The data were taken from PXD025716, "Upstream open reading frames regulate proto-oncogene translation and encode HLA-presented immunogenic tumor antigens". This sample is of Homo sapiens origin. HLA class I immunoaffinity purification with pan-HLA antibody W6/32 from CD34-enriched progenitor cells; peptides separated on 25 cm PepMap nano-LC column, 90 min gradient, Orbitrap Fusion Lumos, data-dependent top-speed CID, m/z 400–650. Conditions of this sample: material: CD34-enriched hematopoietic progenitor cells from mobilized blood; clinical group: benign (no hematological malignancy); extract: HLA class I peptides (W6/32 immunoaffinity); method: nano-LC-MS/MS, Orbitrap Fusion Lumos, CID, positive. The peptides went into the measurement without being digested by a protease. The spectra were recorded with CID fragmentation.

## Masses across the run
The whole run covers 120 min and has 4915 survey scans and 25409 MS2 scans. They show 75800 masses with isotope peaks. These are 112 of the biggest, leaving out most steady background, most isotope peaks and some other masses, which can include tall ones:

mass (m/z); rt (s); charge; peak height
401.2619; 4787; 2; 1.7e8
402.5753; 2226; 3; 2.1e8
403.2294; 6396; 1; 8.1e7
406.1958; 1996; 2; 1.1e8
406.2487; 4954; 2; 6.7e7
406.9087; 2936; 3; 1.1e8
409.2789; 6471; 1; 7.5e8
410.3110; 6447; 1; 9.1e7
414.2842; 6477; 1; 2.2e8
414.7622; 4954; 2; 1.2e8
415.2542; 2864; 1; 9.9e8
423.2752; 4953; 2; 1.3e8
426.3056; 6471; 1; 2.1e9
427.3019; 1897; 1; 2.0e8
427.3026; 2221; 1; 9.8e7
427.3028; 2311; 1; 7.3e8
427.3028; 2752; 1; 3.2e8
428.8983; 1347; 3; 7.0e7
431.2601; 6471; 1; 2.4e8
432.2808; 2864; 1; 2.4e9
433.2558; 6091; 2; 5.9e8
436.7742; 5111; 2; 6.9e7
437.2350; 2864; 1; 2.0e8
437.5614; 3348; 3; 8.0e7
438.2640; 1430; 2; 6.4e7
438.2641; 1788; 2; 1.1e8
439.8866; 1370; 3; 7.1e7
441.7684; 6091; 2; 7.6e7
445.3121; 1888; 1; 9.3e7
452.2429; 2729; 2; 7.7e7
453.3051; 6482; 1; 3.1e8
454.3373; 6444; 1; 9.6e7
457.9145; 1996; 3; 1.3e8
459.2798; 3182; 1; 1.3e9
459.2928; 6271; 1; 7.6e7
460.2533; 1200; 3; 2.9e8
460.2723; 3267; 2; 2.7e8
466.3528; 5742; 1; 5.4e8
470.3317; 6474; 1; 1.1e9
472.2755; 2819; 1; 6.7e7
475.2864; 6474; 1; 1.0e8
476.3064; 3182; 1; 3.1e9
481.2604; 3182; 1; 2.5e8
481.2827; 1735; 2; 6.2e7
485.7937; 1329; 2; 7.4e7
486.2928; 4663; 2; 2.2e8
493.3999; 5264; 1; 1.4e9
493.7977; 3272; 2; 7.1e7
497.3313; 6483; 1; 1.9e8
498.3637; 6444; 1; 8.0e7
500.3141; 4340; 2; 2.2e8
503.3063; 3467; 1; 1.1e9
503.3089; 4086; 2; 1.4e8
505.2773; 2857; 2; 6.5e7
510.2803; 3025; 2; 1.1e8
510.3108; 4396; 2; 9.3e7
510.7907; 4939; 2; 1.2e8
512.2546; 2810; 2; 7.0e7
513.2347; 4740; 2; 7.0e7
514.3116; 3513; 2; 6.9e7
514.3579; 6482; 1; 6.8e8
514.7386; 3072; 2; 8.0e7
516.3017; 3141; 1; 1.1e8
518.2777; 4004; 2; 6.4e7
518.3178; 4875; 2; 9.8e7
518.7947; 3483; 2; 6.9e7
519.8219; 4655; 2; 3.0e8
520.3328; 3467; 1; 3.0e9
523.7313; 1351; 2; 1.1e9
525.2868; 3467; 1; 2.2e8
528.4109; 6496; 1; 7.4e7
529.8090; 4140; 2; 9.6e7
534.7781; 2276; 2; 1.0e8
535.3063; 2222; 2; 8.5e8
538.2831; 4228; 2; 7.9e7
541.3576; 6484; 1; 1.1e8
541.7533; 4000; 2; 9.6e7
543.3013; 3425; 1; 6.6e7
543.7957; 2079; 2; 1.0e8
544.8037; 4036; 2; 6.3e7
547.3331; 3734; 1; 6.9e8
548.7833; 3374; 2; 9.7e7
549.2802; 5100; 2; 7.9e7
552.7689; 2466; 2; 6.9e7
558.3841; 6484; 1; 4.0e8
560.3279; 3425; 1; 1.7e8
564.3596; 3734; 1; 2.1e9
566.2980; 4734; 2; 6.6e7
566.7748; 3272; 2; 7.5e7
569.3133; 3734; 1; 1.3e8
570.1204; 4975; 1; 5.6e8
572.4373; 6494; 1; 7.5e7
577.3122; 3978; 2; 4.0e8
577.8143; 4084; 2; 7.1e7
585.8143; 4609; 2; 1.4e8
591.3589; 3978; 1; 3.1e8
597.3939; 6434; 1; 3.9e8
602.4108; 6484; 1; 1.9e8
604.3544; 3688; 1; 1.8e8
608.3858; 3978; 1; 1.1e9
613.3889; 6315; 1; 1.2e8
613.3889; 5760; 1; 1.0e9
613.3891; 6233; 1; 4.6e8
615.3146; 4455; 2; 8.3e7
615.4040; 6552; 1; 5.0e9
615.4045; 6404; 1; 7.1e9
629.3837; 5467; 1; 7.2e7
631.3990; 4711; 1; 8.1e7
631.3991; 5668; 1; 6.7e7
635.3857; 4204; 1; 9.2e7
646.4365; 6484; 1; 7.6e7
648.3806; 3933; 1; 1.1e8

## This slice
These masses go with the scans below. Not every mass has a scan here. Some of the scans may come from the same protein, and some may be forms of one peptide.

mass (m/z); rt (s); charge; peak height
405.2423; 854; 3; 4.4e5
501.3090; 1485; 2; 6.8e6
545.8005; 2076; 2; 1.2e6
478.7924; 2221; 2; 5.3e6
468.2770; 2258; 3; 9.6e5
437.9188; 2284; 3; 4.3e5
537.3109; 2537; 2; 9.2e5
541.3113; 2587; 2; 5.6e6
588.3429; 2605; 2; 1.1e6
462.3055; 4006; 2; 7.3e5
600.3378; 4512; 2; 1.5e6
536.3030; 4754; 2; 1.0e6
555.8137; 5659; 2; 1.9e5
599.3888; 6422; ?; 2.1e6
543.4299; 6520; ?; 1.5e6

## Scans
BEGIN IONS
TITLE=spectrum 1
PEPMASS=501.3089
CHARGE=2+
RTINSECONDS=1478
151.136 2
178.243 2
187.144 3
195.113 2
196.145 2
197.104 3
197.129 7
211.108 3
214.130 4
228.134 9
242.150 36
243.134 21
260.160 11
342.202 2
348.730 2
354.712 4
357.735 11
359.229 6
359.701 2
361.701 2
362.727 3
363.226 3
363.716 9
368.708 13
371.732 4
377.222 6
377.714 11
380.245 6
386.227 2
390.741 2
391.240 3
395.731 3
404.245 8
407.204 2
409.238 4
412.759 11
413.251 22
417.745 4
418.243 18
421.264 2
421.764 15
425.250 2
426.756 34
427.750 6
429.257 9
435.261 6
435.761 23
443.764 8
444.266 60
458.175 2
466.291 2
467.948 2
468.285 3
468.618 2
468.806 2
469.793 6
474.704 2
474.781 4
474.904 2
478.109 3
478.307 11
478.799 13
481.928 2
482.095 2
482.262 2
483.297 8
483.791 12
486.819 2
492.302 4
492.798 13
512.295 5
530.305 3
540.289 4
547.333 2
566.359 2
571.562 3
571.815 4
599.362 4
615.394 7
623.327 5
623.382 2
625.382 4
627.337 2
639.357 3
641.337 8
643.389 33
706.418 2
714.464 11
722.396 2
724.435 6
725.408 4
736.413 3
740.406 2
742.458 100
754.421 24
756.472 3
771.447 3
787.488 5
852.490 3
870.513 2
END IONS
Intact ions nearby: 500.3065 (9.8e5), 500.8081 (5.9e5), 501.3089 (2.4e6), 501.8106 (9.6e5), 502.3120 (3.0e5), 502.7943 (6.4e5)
Leading candidate: GRSKTIVQL
Certainty: firm
From: Microtubule-actin cross-linking factor 1, isoforms 1/2/3/4/5 (MACF1, Q9UPN3)
Labelled peaks: 742.458: b7 | 242.150: y2-H2O | 426.756: b8-H2O²⁺ | 643.389: b6 | 435.761: b8²⁺ | 243.134: y2-NH3 | 492.798: p-NH3²⁺ | 260.160: y2 | 714.464: a7 | 429.257: b4 | 615.394: a6 | 359.229: y3 | 512.295: b5-H2O | 371.732: b7²⁺ | 625.382: b6-H2O | 492.302: p-H2O²⁺ | 214.130: b2 | 197.104: b2-NH3 | 530.305: b5 | 362.727: b7-H2O²⁺ | 342.202: y3-NH3 | 870.513: b8

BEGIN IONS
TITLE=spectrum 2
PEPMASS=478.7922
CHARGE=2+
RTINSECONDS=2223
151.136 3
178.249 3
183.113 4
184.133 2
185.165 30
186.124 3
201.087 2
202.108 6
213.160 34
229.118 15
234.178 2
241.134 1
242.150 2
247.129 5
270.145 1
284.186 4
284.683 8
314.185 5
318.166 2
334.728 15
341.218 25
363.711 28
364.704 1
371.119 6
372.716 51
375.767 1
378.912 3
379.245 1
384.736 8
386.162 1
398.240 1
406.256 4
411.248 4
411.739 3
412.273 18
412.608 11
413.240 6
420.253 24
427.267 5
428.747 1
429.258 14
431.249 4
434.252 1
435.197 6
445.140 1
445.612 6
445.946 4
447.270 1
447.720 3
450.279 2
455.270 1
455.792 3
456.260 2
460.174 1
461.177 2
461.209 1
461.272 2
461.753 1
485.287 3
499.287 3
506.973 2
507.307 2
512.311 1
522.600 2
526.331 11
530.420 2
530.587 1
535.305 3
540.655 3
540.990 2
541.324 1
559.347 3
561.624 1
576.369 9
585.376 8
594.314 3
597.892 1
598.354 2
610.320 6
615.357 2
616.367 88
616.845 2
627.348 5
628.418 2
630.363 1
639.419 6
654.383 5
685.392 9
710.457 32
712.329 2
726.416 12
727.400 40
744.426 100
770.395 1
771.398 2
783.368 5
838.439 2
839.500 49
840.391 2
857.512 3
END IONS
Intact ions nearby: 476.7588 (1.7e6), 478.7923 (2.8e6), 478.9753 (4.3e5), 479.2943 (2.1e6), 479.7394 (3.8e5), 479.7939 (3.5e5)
Leading candidate: VLQGKLAEV
Certainty: firm
From: Microtubule-actin cross-linking factor 1, isoforms 1/2/3/4/5 (MACF1, Q9UPN3)
Labelled peaks: 744.426: y7 | 616.367: y6 | 372.716: y7²⁺ | 839.500: b8 | 727.400: y7-NH3 | 213.160: b2 | 710.457: b7 | 185.165: a2 | 363.711: y7-H2O²⁺ | 341.218: b3 | 420.253: b8²⁺ | 229.118: y2-H2O | 429.258: y8²⁺ | 726.416: y7-H2O | 526.331: b5 | 639.419: b6 | 413.240: y4-H2O | 427.267: int. LQGK | 247.129: y2 | 314.185: int. QGK | 431.249: y4 | 411.248: b8-H2O²⁺ | 411.739: b8-NH3²⁺ | 857.512: y8 | 559.347: y5 | 186.124: int. GK | 598.354: y6-H2O | 242.150: int. LQ | 318.166: y3 | 201.087: int. AE | 398.240: b4

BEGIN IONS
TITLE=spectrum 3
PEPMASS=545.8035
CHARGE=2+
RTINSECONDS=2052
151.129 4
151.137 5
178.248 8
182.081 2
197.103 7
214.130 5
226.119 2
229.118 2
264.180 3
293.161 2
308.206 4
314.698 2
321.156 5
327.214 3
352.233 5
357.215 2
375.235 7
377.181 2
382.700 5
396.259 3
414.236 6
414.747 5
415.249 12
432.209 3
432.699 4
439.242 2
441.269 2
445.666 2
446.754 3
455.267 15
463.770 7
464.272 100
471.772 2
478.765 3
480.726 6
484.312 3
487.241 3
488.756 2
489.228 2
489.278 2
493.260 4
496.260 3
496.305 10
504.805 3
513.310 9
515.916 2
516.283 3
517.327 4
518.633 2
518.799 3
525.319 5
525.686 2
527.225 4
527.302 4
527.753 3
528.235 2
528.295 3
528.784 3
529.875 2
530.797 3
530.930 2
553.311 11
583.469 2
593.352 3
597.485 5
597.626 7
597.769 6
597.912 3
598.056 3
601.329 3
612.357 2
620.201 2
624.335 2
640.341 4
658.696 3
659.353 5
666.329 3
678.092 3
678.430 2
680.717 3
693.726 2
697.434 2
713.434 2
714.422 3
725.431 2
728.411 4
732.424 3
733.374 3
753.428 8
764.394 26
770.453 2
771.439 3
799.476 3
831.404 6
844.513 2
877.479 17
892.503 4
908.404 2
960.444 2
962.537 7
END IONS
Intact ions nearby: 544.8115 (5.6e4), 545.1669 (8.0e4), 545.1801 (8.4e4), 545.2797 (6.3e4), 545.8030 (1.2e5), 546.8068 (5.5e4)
Leading candidate: GRLPESLRY
Certainty: firm
From: Tuberin (TSC2, P49815)
Labelled peaks: 764.394: y6 | 877.479: y7 | 455.267: b8²⁺ | 553.311: b5 | 753.428: b7 | 197.103: b2-NH3 | 321.156: y2-NH3 | 382.700: y6²⁺ | 214.130: b2 | 640.341: b6 | 892.503: b8-NH3 | 446.754: b8-NH3²⁺ | 327.214: b3 | 439.242: y7²⁺ | 182.081: y1 | 725.431: a7

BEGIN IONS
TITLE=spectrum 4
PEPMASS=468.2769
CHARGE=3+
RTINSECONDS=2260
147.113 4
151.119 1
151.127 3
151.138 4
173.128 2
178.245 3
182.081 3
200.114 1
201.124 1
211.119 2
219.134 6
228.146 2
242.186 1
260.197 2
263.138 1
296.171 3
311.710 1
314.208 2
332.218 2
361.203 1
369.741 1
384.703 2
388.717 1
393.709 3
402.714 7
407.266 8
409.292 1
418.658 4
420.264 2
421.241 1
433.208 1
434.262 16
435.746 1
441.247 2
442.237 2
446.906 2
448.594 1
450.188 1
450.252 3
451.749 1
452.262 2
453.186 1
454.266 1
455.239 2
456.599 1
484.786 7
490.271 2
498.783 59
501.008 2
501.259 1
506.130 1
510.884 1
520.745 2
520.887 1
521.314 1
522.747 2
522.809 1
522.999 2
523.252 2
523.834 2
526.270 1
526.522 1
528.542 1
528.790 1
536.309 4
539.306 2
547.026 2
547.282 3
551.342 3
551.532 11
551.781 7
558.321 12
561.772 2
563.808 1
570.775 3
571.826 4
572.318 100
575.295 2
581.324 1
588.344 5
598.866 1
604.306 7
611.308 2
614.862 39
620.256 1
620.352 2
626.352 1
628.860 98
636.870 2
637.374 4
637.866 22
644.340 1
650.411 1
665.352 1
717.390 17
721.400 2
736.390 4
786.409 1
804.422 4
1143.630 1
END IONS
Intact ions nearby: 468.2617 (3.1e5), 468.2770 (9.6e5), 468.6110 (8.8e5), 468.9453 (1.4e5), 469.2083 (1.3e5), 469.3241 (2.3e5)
Leading candidate: ARARIVAEEFLK
Certainty: firm
From: Actin-related protein 2/3 complex subunit 4 (ARPC4, P59998)
Labelled peaks: 572.318: b10²⁺ | 628.860: b11²⁺ | 498.783: b9²⁺ | 434.262: b8²⁺ | 407.266: y3 | 588.344: y10²⁺ | 147.113: y1 | 736.390: y6 | 536.309: y4 | 551.342: b5-NH3 | 620.352: b11-NH3²⁺ | 260.197: y2 | 228.146: b2 | 211.119: b2-NH3 | 490.271: b9-NH3²⁺ | 665.352: y5 | 650.411: b6-NH3 | 242.186: y2-H2O | 1143.630: b10 | 369.741: b7²⁺ | 563.808: b10-NH3²⁺

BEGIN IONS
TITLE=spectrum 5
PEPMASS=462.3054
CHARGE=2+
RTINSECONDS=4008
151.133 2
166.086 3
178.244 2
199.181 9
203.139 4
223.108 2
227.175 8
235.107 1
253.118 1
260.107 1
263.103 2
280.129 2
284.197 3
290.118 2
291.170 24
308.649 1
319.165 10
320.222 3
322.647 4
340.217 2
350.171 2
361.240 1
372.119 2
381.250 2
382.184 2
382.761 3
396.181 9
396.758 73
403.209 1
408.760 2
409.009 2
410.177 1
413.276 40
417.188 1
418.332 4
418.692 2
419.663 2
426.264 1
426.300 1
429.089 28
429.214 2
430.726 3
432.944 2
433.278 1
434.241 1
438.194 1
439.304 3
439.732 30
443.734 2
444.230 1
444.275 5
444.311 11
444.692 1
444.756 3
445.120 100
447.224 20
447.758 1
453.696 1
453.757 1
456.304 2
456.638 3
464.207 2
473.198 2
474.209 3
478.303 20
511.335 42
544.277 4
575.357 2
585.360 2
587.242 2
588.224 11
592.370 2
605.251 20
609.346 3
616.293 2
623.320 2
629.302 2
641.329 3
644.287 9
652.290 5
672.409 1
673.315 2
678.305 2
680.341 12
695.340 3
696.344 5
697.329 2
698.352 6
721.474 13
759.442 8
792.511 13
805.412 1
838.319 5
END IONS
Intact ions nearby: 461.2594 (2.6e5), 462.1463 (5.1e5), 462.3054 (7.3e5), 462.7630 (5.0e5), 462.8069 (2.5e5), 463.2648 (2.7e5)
Leading candidate: unidentified
Seems to contain ions of: ILGPPPPSF (2+), giving 166.086: y1 | 227.175: b2 | 253.118: y2 | 284.197: b3 | 350.171: y3 | 381.250: b4 | 447.224: y4 | 478.303: b5 | 544.277: y5 | 575.357: b6 | 641.329: y6 | 672.409: b7 | 698.352: y7 | 759.442: b8

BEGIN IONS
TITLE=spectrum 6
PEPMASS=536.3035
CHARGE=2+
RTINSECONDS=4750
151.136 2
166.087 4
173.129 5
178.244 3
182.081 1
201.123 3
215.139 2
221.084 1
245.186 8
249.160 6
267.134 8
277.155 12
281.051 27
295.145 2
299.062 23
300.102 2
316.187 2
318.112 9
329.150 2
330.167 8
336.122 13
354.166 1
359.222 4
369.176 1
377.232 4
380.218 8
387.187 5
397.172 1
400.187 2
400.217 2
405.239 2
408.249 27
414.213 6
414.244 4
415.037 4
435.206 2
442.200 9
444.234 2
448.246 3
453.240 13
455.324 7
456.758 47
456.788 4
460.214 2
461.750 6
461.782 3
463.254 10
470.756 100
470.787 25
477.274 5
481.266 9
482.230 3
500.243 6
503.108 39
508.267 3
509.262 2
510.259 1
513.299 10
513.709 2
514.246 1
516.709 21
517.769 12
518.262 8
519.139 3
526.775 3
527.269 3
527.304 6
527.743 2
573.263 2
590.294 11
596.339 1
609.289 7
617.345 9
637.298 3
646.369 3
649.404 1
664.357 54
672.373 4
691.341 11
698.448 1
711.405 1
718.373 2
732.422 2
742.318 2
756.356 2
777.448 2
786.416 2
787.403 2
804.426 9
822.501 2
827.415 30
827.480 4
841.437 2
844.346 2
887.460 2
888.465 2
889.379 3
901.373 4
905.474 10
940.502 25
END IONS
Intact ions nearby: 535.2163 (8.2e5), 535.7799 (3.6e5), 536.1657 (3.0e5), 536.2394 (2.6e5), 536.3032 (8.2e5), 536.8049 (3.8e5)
Leading candidate: GRFFGVYLL
Certainty: firm
From: Structure-specific endonuclease subunit SLX1 (SLX1A, Q9BQ83)
Labelled peaks: 470.756: b8²⁺ | 664.357: b6 | 827.415: b7 | 408.249: y3 | 940.502: b8 | 245.186: y2 | 461.750: b8-H2O²⁺ | 414.213: b7²⁺ | 508.267: b4 | 711.405: y6

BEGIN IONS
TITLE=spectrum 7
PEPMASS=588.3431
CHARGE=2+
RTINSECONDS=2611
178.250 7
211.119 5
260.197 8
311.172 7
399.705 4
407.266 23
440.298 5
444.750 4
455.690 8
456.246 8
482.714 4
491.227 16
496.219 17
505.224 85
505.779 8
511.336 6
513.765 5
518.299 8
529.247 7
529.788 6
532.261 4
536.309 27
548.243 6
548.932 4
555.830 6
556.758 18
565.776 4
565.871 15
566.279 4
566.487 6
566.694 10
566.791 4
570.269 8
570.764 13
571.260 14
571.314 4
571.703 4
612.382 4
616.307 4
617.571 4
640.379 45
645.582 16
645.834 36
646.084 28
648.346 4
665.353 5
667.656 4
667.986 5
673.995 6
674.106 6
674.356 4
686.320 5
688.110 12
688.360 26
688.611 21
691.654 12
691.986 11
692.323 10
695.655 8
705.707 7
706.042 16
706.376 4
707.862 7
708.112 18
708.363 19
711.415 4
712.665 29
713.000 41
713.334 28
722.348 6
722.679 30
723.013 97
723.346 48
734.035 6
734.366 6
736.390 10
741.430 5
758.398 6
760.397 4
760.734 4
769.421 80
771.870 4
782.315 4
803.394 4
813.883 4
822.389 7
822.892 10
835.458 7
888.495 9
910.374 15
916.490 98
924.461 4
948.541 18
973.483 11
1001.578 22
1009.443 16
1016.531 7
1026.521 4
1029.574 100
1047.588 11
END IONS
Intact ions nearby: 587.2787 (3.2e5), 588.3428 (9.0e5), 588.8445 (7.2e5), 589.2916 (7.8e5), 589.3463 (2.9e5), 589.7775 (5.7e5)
Compared with scan 4, the neutral mass is about 227.14 Da lighter. Recurring here: scan 4's y2, y3, y4, y5 and y6. Shifted by that mass: scan 4's b10 to 916.490 (b8 here).
Leading candidate: ARIVAEEFLK
Certainty: firm
From: Actin-related protein 2/3 complex subunit 4 (ARPC4, P59998)
Labelled peaks: 1029.574: b9 | 916.490: b8 | 769.421: b7 | 640.379: b6 | 536.309: y4 | 407.266: y3 | 1001.578: a9 | 948.541: y8 | 736.390: y6 | 888.495: a8 | 518.299: y4-H2O | 260.197: y2 | 835.458: y7 | 511.336: b5 | 211.119: b2-NH3 | 440.298: b4 | 665.353: y5 | 741.430: a7 | 612.382: a6

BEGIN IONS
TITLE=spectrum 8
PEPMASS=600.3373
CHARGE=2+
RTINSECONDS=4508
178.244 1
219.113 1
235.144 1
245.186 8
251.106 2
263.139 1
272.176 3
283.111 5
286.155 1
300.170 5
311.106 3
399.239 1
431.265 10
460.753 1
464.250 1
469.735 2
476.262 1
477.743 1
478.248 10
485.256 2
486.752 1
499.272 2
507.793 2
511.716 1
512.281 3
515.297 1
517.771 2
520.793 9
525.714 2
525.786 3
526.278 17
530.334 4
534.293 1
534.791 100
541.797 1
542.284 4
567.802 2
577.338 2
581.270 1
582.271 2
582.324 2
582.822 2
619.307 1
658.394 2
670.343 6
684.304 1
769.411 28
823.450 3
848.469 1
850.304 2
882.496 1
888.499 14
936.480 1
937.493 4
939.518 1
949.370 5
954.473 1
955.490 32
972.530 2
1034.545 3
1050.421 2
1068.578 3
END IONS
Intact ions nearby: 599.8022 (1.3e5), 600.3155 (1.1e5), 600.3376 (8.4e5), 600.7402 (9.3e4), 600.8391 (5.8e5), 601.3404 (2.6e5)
Leading candidate: ARWQQVWLL
Certainty: firm
From: Microtubule-actin cross-linking factor 1, isoforms 1/2/3/4/5 (MACF1, Q9UPN3)
Labelled peaks: 534.791: b8²⁺ | 955.490: b7 | 769.411: b6 | 526.278: b8-NH3²⁺ | 431.265: y3 | 478.248: b7²⁺ | 245.186: y2 | 670.343: b5 | 300.170: int. WL | 530.334: y4 | 542.284: b4 | 525.786: b8-H2O²⁺ | 1068.578: b8 | 272.176: int. WL-CO | 972.530: y7 | 658.394: y5 | 469.735: b7-NH3²⁺ | 399.239: int. VWL | 286.155: int. VW

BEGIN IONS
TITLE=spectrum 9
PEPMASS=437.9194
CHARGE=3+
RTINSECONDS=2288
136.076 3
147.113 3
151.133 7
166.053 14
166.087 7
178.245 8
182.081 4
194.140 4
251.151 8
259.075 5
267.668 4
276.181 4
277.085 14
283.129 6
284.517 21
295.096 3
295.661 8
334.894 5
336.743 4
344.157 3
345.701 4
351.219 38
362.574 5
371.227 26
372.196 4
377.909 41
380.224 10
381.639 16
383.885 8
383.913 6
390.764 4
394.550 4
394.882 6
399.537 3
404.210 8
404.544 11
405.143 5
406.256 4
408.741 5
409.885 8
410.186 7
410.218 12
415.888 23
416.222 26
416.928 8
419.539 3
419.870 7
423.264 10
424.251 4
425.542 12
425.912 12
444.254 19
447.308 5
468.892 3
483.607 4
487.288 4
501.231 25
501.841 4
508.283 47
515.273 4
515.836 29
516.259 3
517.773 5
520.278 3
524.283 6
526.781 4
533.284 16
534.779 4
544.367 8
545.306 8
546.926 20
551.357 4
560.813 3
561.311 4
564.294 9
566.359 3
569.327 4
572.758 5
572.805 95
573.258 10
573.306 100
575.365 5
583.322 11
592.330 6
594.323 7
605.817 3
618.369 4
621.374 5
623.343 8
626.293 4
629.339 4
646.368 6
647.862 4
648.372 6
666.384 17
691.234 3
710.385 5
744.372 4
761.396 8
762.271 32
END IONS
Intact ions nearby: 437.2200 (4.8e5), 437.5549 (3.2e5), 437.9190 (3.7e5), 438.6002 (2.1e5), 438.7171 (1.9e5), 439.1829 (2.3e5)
Leading candidate: QRFTIDKYLK
Certainty: good
From: Elongator complex protein 1 (ELP1, O95163)
Labelled peaks: 666.384: y5 | 533.284: b4 | 583.322: b9²⁺ | 423.264: y3 | 761.396: b6 | 648.372: y5-H2O | 646.368: b5 | 517.773: b8-H2O²⁺ | 551.357: y4 | 372.196: b6-H2O²⁺ | 276.181: y4²⁺ | 515.273: b4-H2O | 618.369: a5 | 744.372: b6-NH3 | 267.668: y4-NH3²⁺ | 526.781: b8²⁺ | 629.339: b5-NH3 | 516.259: b4-NH3 | 147.113: y1 | 136.076: immonium Y

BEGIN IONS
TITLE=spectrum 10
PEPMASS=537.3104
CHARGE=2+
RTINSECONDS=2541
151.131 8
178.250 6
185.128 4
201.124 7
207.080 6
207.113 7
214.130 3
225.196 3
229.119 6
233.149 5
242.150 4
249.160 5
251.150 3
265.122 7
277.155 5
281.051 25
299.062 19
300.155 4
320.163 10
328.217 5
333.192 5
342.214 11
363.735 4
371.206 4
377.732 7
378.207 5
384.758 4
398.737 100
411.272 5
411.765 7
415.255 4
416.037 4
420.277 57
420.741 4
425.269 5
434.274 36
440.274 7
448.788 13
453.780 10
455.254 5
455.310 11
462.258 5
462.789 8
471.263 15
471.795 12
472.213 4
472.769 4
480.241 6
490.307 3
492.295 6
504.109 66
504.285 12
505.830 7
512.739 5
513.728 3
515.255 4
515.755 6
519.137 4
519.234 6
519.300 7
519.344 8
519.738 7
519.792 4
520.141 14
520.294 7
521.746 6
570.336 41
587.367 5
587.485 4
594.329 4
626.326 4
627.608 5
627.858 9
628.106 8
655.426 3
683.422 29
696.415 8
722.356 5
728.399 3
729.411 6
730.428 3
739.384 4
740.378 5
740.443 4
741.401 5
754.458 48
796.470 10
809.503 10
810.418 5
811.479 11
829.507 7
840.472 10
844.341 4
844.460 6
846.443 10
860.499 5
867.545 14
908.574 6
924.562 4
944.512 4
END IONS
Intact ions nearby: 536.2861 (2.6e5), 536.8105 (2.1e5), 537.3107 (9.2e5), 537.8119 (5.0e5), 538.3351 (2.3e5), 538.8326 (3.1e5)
Leading candidate: GRLKDIALGM
Certainty: firm
From: Synaptosomal-associated protein 29 (SNAP29, O95721)
Labelled peaks: 754.458: b7 | 570.336: b5 | 434.274: b8²⁺ | 683.422: b6 | 867.545: b8 | 504.285: y5 | 342.214: b6²⁺ | 455.310: b4 | 453.780: b9-H2O²⁺ | 320.163: y3 | 462.789: b9²⁺ | 377.732: b7²⁺ | 207.080: y2 | 425.269: b8-H2O²⁺ | 860.499: y8 | 300.155: int. DIA | 924.562: b9 | 242.150: int. ALG | 214.130: b2 | 655.426: a6

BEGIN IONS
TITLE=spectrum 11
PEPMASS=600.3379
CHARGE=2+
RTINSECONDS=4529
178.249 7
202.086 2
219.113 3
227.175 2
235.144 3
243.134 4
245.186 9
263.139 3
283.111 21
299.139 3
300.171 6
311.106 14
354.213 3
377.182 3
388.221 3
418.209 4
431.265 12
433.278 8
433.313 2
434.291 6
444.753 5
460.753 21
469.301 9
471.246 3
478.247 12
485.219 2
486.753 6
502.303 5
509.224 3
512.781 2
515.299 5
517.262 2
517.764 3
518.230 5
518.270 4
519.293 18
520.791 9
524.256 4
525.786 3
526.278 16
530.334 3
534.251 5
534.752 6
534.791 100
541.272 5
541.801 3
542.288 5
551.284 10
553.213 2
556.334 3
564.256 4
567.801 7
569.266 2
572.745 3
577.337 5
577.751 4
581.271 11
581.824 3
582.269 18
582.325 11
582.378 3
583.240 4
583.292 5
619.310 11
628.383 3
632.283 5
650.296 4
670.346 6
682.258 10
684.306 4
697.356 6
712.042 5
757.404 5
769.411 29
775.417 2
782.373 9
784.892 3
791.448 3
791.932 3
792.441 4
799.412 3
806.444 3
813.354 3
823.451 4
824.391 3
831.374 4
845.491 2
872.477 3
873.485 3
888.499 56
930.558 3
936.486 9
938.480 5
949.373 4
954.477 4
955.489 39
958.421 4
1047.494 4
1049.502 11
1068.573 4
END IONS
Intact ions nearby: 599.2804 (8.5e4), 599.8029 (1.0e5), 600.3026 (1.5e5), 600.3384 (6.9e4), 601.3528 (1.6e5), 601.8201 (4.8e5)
Same precursor as scan 8 and at about the same time. Shared peaks include scan 8's b6, b7, b7²⁺, b8, b8²⁺, y2, y3 and y4.
Leading candidate: ARWQQVWLL
Certainty: firm
From: Microtubule-actin cross-linking factor 1, isoforms 1/2/3/4/5 (MACF1, Q9UPN3)
Labelled peaks: 534.791: b8²⁺ | 955.489: b7 | 769.411: b6 | 526.278: b8-NH3²⁺ | 431.265: y3 | 478.247: b7²⁺ | 245.186: y2 | 670.346: b5 | 542.288: b4 | 1068.573: b8 | 530.334: y4 | 525.786: b8-H2O²⁺ | 471.246: int. RWQ | 227.175: y2-H2O

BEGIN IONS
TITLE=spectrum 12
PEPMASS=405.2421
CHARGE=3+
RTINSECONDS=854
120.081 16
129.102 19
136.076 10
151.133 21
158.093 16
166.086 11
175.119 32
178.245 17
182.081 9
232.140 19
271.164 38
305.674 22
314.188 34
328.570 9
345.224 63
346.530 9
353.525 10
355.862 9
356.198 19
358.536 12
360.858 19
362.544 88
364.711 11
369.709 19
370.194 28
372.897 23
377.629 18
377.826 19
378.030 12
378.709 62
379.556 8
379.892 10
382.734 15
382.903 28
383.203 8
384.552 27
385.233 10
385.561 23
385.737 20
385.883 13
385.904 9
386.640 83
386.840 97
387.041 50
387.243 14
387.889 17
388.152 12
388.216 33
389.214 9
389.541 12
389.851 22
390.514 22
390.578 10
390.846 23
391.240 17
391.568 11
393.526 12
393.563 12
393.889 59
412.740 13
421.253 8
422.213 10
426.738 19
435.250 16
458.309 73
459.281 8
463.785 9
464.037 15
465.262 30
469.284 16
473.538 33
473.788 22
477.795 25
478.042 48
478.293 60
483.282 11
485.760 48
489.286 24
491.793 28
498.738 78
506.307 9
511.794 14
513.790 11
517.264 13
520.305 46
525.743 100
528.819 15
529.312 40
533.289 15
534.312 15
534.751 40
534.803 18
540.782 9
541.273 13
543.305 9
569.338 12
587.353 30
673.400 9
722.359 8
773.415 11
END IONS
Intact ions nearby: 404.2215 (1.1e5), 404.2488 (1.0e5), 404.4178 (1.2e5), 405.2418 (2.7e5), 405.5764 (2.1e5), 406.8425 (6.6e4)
Leading candidate: KRRGEELIGR
Certainty: firm
From: Microtubule-actin cross-linking factor 1, isoforms 1/2/3/4/5 (MACF1, Q9UPN3)
Labelled peaks: 362.544: y9³⁺ | 458.309: y4 | 345.224: y3 | 378.709: b6²⁺ | 520.305: b9²⁺ | 314.188: b5²⁺ | 175.119: y1 | 587.353: y5 | 465.262: y8²⁺ | 491.793: b8²⁺ | 370.194: b6-NH3²⁺ | 305.674: b5-NH3²⁺ | 232.140: y2 | 426.738: b7-NH3²⁺ | 534.803: y9-NH3²⁺ | 435.250: b7²⁺ | 158.093: y1-NH3 | 534.312: y9-H2O²⁺ | 511.794: b9-NH3²⁺ | 569.338: y5-H2O | 483.282: b8-NH3²⁺ | 773.415: y7

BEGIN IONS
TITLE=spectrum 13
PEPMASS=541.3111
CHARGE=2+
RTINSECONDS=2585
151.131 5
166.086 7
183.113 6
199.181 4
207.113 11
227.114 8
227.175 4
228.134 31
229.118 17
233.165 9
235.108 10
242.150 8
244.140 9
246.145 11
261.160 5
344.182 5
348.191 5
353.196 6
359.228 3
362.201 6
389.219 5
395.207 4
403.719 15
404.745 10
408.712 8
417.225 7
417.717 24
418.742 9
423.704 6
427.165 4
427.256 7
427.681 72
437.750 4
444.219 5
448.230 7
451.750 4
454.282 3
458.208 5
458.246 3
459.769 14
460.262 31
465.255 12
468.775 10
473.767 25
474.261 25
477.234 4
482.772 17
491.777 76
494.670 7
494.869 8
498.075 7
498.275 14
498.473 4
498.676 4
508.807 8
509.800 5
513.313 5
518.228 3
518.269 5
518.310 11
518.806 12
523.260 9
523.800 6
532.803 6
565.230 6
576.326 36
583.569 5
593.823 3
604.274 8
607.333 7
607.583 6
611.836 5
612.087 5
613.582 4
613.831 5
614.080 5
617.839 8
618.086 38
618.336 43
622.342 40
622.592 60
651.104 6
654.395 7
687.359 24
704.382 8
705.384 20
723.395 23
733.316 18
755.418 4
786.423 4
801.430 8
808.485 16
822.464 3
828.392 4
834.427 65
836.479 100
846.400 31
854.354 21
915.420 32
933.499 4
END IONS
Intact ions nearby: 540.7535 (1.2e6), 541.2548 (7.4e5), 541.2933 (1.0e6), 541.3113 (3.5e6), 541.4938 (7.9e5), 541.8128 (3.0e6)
Leading candidate: SRFGKFIQV
Certainty: firm
From: Unconventional myosin-IXb (MYO9B, Q13459) (or a close relative)
Labelled peaks: 836.479: b7 | 576.326: b5 | 228.134: y2-H2O | 474.261: b8-NH3²⁺ | 473.767: b8-H2O²⁺ | 723.395: b6 | 705.384: b6-H2O | 229.118: y2-NH3 | 482.772: b8²⁺ | 808.485: a7 | 246.145: y2 | 244.140: b2 | 418.742: b7²⁺ | 227.114: b2-NH3 | 448.230: b4 | 532.803: p-NH3²⁺ | 353.196: b6-H2O²⁺ | 362.201: b6²⁺ | 389.219: int. FIQ | 359.228: y3
Apparently also in the isolation window: AYLEAHETF (2+), giving 166.086: y1 | 235.108: b2 | 348.191: b3 | 477.234: b4 | 604.274: y5 | 733.316: y6 | 846.400: y7 | 915.420: b8

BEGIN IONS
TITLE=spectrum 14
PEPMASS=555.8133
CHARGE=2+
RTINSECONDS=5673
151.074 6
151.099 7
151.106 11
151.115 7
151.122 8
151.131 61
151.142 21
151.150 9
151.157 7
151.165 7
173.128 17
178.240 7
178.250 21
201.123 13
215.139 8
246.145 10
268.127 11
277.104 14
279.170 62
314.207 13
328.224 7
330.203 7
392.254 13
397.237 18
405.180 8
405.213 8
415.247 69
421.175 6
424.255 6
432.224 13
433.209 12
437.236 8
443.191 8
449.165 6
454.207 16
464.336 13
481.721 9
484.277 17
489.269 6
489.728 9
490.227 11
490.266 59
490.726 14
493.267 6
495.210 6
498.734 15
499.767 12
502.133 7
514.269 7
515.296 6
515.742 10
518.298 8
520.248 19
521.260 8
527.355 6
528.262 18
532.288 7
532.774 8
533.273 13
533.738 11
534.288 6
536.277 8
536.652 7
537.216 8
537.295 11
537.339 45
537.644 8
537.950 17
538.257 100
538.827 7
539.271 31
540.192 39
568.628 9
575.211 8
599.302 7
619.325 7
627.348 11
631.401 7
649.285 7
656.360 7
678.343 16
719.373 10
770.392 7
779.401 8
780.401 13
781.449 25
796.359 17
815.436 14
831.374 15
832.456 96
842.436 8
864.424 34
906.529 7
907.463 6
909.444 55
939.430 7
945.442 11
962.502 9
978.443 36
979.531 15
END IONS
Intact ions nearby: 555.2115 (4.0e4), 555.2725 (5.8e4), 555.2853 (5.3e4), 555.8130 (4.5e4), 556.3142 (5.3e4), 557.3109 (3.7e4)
Leading candidate: SIIGFSNIFL
Certainty: firm
From: Monocarboxylate transporter 6 (SLC16A5, O15375)
Labelled peaks: 832.456: b8 | 279.170: y2 | 173.128: a2 | 979.531: b9 | 815.436: b8-NH3 | 392.254: y3 | 314.207: b3 | 201.123: b2 | 719.373: b7 | 962.502: b9-NH3 | 518.298: b5 | 779.401: y7-H2O | 489.269: y4-NH3

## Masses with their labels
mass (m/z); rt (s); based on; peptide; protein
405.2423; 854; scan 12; KRRGEELIGR; MACF1
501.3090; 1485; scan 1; GRSKTIVQL; MACF1
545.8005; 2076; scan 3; GRLPESLRY; TSC2
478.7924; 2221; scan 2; VLQGKLAEV; MACF1
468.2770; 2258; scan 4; ARARIVAEEFLK; ARPC4
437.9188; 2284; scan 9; QRFTIDKYLK; ELP1
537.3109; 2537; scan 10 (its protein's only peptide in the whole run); GRLKDIALGM; SNAP29 (rests on one peptide)
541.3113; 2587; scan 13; SRFGKFIQV; MYO9B (or a close relative)
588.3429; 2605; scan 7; ARIVAEEFLK; ARPC4
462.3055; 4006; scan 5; unassigned; -
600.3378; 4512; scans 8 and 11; ARWQQVWLL; MACF1
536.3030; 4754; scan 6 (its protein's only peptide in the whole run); GRFFGVYLL; SLX1A (rests on one peptide)
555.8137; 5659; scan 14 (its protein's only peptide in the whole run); SIIGFSNIFL; SLC16A5 (rests on one peptide)
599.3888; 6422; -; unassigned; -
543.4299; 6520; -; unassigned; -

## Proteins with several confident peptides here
- Scans 1, 2, 8, 11 and 12: 4 peptides of Microtubule-actin cross-linking factor 1, isoforms 1/2/3/4/5 (MACF1, Q9UPN3). These scans cover residues 850-858, 4190-4198, 5952-5961 and 6994-7002 of its 7388 residues.
- Scans 4 and 7: 2 peptides of Actin-related protein 2/3 complex subunit 4 (ARPC4, P59998). These scans cover residues 155-166 of its 168 residues.